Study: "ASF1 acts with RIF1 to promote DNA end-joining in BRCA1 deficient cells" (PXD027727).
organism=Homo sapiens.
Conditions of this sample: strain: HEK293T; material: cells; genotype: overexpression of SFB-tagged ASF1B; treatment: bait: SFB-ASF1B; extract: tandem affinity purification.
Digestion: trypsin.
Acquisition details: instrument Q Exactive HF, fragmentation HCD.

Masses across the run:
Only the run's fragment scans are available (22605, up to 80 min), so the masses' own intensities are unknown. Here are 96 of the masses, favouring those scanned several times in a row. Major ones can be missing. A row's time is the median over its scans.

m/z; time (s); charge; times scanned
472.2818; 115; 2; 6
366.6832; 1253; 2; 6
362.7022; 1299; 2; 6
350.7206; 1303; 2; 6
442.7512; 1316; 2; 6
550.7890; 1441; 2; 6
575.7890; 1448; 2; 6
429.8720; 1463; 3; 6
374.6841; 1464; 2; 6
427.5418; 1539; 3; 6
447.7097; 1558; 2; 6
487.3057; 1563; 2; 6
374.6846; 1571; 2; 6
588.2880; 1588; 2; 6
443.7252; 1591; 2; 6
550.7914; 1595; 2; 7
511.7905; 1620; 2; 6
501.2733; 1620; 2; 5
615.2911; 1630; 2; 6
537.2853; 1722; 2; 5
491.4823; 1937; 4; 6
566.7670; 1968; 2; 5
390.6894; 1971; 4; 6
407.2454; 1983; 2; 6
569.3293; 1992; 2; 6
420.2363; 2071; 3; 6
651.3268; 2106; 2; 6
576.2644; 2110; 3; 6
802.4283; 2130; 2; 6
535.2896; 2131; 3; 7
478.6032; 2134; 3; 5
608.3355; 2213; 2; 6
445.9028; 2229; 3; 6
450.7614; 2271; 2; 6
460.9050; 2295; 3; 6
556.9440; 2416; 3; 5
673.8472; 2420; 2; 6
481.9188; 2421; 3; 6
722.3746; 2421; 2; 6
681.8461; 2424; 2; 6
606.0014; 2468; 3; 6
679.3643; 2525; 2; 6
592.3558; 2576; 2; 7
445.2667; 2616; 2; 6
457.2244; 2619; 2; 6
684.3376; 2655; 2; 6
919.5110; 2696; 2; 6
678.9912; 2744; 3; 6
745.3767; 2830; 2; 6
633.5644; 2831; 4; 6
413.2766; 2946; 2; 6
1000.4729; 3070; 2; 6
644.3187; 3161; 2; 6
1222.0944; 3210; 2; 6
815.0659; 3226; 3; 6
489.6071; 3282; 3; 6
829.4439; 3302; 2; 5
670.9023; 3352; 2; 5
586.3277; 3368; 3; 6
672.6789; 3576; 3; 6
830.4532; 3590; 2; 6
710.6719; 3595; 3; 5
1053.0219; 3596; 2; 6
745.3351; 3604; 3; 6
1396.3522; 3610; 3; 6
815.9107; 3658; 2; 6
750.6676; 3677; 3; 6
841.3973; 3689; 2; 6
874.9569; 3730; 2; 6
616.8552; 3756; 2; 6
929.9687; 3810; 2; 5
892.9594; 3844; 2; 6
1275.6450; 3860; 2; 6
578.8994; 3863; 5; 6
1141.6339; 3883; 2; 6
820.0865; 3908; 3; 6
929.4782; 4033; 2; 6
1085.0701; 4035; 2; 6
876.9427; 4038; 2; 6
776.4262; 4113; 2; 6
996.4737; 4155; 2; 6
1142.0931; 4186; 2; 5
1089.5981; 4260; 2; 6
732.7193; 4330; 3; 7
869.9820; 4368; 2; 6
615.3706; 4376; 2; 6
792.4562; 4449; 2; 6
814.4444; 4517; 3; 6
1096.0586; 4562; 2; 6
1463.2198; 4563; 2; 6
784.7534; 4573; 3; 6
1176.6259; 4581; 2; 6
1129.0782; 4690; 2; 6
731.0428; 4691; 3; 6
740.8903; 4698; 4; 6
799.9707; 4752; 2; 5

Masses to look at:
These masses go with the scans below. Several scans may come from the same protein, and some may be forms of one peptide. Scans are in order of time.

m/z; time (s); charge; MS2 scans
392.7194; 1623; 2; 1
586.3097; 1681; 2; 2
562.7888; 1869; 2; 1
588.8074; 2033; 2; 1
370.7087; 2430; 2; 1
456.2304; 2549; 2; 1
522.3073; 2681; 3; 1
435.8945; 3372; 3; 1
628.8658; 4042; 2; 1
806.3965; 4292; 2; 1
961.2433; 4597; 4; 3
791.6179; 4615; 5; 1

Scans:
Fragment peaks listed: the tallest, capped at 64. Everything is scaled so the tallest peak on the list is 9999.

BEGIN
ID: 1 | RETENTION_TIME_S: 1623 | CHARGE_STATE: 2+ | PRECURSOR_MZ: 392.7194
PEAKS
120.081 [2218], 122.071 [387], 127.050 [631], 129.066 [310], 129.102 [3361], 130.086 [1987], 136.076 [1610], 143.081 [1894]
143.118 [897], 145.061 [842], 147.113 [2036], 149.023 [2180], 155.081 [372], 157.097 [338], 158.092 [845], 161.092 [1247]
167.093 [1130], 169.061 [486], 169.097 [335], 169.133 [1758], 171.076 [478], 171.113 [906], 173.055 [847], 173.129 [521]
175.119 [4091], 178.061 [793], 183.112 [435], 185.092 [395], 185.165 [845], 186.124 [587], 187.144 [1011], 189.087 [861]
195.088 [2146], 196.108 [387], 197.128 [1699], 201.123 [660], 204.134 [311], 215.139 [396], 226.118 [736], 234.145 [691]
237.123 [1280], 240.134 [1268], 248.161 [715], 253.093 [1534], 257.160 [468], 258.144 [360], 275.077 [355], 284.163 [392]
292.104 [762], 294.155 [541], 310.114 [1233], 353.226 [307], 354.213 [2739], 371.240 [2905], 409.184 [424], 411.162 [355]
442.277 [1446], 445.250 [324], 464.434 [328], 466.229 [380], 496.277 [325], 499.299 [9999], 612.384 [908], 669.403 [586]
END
Peak annotations:
y4	499.299
y1	175.119
y5	612.384
b2	173.055
y1-NH3	158.092
a2	145.061
y6	669.403
a3	258.144
Match: DGLLNPR (confidence 85%)

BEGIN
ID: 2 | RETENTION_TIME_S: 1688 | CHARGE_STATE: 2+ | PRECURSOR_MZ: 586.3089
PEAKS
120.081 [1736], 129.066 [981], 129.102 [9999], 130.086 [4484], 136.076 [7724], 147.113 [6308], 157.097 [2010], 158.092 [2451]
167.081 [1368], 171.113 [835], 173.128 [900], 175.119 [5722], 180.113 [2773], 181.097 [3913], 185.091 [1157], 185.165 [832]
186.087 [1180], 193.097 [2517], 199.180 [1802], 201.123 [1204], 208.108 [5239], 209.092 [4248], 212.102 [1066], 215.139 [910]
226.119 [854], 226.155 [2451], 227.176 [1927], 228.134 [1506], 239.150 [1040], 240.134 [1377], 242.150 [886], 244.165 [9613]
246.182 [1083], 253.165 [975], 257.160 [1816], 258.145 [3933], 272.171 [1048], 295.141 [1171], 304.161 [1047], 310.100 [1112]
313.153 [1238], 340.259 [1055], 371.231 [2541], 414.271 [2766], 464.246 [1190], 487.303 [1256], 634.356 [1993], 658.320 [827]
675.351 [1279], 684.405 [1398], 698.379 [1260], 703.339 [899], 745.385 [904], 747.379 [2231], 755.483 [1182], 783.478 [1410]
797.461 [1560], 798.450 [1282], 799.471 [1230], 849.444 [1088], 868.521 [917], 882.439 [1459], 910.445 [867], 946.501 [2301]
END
Peak annotations:
y1-H2O	129.102
y2	244.165
imm. Y	136.076
y1	147.113
b2-H2O	208.108
y1-NH3	130.086
b2-NH3	209.092
y2-H2O	226.155
y9	946.501
b8-H2O	747.379
y6	634.356
int. GLG	228.134
int. PSQ	313.153
y4	464.246
int. PSQ-H2O	295.141
y8	849.444
y7-NH3	745.385
b9-H2O	910.445
b2	226.119
Match: QPPSQGLGYPK (confidence 99%)

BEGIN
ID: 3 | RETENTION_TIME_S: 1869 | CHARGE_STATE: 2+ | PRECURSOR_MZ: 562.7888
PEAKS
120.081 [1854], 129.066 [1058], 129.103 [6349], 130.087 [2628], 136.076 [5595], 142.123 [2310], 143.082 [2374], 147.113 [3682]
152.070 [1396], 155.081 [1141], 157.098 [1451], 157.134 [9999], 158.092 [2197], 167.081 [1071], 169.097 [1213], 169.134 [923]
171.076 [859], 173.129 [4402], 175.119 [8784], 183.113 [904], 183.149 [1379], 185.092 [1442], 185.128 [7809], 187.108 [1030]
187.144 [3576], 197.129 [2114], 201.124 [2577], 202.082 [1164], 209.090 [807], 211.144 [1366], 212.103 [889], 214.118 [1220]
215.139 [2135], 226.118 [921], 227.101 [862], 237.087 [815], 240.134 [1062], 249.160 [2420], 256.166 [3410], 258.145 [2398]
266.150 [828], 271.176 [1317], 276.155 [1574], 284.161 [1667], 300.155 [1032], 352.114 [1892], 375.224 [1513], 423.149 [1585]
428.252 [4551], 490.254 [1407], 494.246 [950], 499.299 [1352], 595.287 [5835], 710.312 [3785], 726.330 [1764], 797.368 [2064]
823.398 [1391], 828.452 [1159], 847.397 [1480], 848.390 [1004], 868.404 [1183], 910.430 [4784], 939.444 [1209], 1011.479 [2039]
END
Peak annotations:
y1	175.119
y5	595.287
y8	910.430
y6	710.312
a2	187.144
y1-NH3	158.092
b2	215.139
b2-H2O	197.129
y9	1011.479
b3-H2O	284.161
y7	823.398
Match: ITSLDTSTMR (confidence 99%)

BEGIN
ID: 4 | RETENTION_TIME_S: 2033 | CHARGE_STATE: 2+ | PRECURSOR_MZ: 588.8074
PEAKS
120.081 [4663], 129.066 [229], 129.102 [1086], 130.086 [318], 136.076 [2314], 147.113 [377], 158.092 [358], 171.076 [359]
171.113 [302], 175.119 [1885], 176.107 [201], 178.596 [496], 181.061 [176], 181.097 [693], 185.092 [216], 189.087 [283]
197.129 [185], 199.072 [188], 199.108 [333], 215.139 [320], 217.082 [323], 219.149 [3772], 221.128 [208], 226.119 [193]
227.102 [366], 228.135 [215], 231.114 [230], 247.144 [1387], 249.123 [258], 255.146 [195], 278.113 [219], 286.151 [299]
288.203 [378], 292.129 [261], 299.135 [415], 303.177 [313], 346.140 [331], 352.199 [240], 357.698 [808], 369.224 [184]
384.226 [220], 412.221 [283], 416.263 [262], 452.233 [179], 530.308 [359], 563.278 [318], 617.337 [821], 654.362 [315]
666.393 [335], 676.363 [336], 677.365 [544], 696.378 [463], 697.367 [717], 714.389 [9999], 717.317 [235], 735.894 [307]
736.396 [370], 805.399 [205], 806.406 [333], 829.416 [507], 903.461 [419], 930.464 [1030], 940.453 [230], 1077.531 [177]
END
Peak annotations:
y6	714.389
imm. F	120.081
a2	219.149
y1	175.119
b2	247.144
y8	930.464
y5	617.337
y6 2+	357.698
y6-NH3	697.367
y7	829.416
y6-H2O	696.378
int. PSN	299.135
y4	530.308
y1-NH3	158.092
int. TD	217.082
y2	303.177
y2-NH3	286.151
int. PSNL	412.221
int. TD-CO	189.087
y3	416.263
int. FT	249.123
int. FT-H2O	231.114
int. PS	185.092
int. NL	228.135
int. FT-CO	221.128
int. TD-H2O	199.072
y9	1077.531
Match: VFTDPSNLQR (confidence 99%)

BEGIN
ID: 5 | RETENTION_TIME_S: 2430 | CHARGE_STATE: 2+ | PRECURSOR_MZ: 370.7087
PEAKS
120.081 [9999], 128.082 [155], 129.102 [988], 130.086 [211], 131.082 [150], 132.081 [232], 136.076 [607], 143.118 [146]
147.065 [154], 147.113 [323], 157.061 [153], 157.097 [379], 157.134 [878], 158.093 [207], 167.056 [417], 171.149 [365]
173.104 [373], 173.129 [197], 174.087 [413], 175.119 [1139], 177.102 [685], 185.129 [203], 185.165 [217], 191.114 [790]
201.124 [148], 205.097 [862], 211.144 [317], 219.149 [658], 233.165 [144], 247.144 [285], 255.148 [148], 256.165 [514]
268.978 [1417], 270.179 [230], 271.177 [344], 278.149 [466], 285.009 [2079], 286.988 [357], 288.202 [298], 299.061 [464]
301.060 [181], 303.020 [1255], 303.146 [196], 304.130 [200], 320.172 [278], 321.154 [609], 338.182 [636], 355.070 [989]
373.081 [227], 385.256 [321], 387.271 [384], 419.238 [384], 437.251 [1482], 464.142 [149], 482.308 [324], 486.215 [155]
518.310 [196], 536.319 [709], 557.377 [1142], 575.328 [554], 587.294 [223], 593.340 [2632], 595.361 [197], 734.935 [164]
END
Peak annotations: no assignments
Match: unidentified

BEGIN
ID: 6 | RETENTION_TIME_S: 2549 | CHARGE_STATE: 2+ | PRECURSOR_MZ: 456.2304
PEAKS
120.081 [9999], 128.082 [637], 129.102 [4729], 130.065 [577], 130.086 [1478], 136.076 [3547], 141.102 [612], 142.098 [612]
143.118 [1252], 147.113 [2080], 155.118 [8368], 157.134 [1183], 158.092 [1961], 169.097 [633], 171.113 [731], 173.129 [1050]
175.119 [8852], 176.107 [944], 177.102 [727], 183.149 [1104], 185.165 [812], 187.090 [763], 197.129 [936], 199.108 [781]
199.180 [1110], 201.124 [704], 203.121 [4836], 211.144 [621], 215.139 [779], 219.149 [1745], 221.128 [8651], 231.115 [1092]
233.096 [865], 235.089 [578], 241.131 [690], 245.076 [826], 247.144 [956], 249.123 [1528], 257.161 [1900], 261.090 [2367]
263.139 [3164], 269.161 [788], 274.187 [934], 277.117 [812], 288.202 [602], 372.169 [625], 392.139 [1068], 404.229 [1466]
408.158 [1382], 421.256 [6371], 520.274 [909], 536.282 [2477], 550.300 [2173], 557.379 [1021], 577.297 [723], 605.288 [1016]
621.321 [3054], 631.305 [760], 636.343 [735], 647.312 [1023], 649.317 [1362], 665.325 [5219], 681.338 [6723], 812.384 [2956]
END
Peak annotations:
imm. F	120.081
y1	175.119
y5	681.338
y3	421.256
a2	203.121
y6	812.384
y4	550.300
y1-NH3	158.092
y2-NH3	257.161
y3-NH3	404.229
int. MEF	408.158
b2	231.115
y2	274.187
Match: VMMEFVR (confidence 99%)

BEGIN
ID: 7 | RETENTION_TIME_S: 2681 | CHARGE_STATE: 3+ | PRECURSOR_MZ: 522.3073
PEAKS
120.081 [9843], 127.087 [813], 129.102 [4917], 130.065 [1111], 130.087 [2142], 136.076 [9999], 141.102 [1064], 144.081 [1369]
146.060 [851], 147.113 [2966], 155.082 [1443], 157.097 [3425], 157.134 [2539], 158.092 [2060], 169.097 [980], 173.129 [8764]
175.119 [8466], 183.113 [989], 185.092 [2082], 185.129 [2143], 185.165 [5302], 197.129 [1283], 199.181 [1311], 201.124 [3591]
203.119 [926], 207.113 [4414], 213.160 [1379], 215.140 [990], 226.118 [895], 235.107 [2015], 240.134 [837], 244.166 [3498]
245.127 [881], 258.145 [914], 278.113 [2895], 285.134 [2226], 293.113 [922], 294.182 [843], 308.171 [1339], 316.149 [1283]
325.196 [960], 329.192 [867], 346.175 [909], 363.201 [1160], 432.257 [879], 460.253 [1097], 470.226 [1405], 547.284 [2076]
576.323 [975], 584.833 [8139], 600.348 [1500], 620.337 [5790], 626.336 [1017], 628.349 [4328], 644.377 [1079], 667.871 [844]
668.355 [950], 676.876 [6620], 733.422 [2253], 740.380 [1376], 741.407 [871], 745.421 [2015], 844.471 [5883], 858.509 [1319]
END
Peak annotations:
imm. F	120.081
y1	175.119
y11 2+	584.833
y13 2+	676.876
y8	844.471
a2	185.165
y12 2+	628.349
y14 2+	733.422
y1-NH3	158.092
y6	600.348
b2	213.160
y11-NH3 2+	576.323
int. PAR	325.196
int. SLG	258.145
y4	432.257
y13-H2O 2+	667.871
int. SLG-H2O	240.134
Match: VLPSPARPFPASLGR (confidence 99%)

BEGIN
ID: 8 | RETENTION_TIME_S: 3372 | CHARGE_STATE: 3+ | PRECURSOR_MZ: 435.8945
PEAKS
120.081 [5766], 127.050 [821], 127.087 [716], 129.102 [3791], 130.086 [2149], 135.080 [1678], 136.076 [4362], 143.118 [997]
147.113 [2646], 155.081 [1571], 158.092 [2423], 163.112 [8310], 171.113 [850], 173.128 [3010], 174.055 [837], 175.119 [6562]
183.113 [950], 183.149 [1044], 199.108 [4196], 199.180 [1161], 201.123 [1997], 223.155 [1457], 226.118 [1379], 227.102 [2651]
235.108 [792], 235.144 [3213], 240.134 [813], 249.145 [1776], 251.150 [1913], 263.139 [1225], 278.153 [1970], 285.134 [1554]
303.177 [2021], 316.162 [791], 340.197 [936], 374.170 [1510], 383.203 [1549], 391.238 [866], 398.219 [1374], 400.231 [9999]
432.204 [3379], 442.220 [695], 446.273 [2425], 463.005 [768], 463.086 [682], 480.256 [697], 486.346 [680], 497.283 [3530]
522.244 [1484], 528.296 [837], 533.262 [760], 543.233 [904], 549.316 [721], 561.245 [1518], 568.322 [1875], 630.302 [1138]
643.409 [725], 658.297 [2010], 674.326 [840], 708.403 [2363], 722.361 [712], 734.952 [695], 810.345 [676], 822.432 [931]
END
Peak annotations:
imm. F	120.081
y1-H2O	129.102
y1	147.113
y1-NH3	130.086
y2	278.153
y6	822.432
y3	391.238
y4	528.296
b2-H2O	127.050
b3-H2O	240.134
Match: GSIPEFFHIMK (confidence 90%)

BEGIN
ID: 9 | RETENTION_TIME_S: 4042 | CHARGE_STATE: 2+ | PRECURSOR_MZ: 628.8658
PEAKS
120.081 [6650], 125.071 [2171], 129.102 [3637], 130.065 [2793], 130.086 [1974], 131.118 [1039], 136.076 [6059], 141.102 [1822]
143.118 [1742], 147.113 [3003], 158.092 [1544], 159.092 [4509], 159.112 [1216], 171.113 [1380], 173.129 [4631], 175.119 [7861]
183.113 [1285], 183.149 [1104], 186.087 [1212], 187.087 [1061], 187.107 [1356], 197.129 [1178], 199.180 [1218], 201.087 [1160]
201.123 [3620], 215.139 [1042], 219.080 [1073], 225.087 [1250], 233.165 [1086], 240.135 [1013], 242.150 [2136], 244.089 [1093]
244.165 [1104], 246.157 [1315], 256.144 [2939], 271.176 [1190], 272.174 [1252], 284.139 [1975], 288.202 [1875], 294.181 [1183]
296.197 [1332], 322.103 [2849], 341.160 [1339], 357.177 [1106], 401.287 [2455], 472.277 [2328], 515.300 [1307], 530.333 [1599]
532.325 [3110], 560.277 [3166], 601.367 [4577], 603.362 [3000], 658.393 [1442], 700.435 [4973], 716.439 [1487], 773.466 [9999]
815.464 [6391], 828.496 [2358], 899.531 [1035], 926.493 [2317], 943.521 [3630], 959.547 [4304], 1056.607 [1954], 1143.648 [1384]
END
Peak annotations:
y1	175.119
y7	815.464
y6	700.435
a2	173.129
y5	601.367
y8	943.521
b2	201.123
y3	401.287
y8-NH3	926.493
y9	1056.607
y2	288.202
y4	530.333
y1-NH3	158.092
b3-H2O	296.197
b2-H2O	183.113
y2-NH3	271.176
int. LQD	357.177
Match: LSLQDVAELIR (confidence 99%)

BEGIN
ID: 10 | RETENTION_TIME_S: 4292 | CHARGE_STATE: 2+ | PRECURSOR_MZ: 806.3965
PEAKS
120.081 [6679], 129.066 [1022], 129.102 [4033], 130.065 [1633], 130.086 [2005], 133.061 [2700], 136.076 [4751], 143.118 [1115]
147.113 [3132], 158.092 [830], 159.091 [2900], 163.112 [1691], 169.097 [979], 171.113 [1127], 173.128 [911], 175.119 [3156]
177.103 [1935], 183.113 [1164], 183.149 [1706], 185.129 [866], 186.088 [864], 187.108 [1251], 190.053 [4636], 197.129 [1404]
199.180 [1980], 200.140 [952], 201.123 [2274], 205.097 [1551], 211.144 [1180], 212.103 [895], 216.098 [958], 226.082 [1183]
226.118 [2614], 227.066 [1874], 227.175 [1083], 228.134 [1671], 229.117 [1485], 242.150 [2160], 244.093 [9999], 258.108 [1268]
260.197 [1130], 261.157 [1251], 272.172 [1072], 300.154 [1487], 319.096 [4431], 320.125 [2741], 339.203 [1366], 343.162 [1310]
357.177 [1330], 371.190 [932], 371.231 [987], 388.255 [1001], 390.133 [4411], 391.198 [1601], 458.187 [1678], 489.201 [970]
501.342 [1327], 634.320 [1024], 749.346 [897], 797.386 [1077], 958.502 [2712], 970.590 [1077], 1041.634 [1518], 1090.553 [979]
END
Peak annotations:
imm. Y	136.076
b1	190.053
b2	319.096
b3	390.133
y1-H2O	129.102
y1	147.113
y1-NH3	130.086
int. NLY	391.198
int. EAV	300.154
int. QEV	357.177
y6	797.386
y5	634.320
b4	489.201
Match: (+42.01)-M(+15.99)EAVVNLYQEVMK (confidence 99%)
Likely interfering peptide: DQVDIAVQELLQLK (2+), giving b2 244.093, y2 260.197, b3 343.162, y3 388.255, b4 458.187, y4 501.342, y8 970.590, y9 1041.634

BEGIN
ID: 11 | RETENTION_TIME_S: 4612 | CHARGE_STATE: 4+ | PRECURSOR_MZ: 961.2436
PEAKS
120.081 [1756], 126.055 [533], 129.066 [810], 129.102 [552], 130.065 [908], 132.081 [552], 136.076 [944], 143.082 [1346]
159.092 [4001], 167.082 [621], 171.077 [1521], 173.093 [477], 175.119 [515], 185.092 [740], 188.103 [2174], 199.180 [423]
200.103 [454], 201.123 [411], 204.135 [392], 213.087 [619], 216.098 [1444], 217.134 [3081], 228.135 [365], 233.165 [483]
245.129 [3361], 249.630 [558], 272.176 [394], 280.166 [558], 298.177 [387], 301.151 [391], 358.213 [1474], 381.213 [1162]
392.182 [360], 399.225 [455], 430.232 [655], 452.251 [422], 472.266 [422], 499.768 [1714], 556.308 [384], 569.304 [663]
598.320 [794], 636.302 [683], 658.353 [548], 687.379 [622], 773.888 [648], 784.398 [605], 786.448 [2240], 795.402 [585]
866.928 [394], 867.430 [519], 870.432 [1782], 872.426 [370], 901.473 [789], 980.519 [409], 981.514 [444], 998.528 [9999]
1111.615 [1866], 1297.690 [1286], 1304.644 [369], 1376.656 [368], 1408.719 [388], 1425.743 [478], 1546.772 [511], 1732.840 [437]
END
Peak annotations:
y9	998.528
imm. W	159.092
int. PF	245.129
int. PF-CO	217.134
y7	786.448
a2	188.103
y10	1111.615
imm. F	120.081
y9 2+	499.768
int. PFL	358.213
b2	216.098
y11	1297.690
imm. Y	136.076
int. PSLTAQ	598.320
y8	901.473
int. PS	185.092
int. PFLYD	636.302
y5-NH3	569.304
y4	430.232
y6	687.379
int. PS-H2O	167.082
int. PD	213.087
int. PSL-H2O	280.166
y1-H2O	129.102
y12	1425.743
int. TA	173.093
int. PSLT	399.225
int. AQ	200.103
int. SL	201.123
y9-H2O	980.519
y2	204.135
int. TAQ	301.151
y12-NH3	1408.719
int. PSL	298.177
y10 2+	556.308
b15-H2O 2+	872.426
int. LYD	392.182
Match: NTPFLYDLVM(+15.99)THALEWPSLTAQWLPDVTRPEGK (confidence 90%)

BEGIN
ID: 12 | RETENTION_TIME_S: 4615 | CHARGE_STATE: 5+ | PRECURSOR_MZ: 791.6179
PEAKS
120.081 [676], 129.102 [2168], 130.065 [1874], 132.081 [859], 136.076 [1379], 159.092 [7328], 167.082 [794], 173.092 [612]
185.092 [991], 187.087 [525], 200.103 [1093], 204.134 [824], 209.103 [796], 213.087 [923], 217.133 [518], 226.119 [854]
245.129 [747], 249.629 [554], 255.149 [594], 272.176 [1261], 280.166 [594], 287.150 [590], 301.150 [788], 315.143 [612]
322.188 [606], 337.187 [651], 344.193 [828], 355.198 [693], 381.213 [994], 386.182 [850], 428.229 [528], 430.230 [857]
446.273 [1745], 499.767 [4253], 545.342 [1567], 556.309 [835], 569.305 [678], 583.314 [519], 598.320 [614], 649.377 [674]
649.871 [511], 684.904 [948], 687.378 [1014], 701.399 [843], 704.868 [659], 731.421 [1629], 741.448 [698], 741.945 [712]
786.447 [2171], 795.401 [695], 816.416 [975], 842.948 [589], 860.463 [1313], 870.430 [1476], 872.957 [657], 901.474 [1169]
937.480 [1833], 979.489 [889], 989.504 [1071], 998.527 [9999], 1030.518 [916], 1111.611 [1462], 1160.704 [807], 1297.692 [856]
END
Relative to scan 11, the neutral mass is about 112.11 Da heavier. The peaks in common include scan 11's y6, y7, y8, y9, y9 2+, y10, y10 2+ and y11.
Peak annotations:
y9	998.527
imm. W	159.092
y9 2+	499.767
y7	786.447
y1-H2O	129.102
b16 2+	937.480
y10	1111.611
imm. Y	136.076
y8	901.474
int. AQ	200.103
y6	687.378
int. PS	185.092
b14 2+	816.416
int. PD	213.087
b17 2+	1030.518
b8	979.489
y4	430.230
y11	1297.692
b2-NH3	226.119
int. AQW	386.182
b6	701.399
y10 2+	556.309
b3	344.193
y2	204.134
int. HA	209.103
int. PS-H2O	167.082
int. TAQ	301.150
int. PF	245.129
y5-NH3	569.305
imm. F	120.081
y12-NH3 2+	704.868
b15 2+	872.957
int. PSLTAQ	598.320
int. TA	173.092
int. QW	315.143
int. HAL	322.188
int. QW-CO	287.150
int. QWL	428.229
int. PF-CO	217.133
Match: KNTPFLYDLVMTHALEWPSLTAQWLPDVTRPEGK (confidence 90%)
Likely interfering peptide: KPEPQVLAALLHALPLKEDLEEWVTIGR (4+), giving b3 355.198, y4 446.273, y5 545.342, y6 731.421, y7 860.463, y8 989.504, b11 1160.704

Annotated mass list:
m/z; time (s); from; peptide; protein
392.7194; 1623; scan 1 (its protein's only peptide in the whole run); DGLLNPR; QNG1 (rests on one peptide)
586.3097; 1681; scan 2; QPPSQGLGYPK; PRRC2A
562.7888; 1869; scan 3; ITSLDTSTMR; NCOA2
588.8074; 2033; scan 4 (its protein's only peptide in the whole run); VFTDPSNLQR; MECOM (or a close relative) (rests on one peptide)
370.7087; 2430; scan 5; unknown; -
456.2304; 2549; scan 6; VMMEFVR; MCM3AP
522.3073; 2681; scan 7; VLPSPARPFPASLGR; PRRC2A
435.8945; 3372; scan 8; GSIPEFFHIMK; AASDHPPT
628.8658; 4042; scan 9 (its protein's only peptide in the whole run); LSLQDVAELIR; SIRT3 (rests on one peptide)
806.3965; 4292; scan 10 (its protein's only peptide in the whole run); (+42.01)-M(+15.99)EAVVNLYQEVMK; ELOVL1 (rests on one peptide)
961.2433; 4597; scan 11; NTPFLYDLVM(+15.99)THALEWPSLTAQWLPDVTRPEGK; RBBP4
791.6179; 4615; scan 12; KNTPFLYDLVMTHALEWPSLTAQWLPDVTRPEGK; RBBP4

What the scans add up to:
- Scans 2 and 7: 2 peptides of Protein PRRC2A (PRRC2A, P48634). These scans cover residues 628-638 and 2033-2047 of its 2157 residues.
- Scans 11 and 12: 2 peptides of Histone-binding protein RBBP4 (RBBP4, Q09028). These scans cover residues 26-59 of its 425 residues.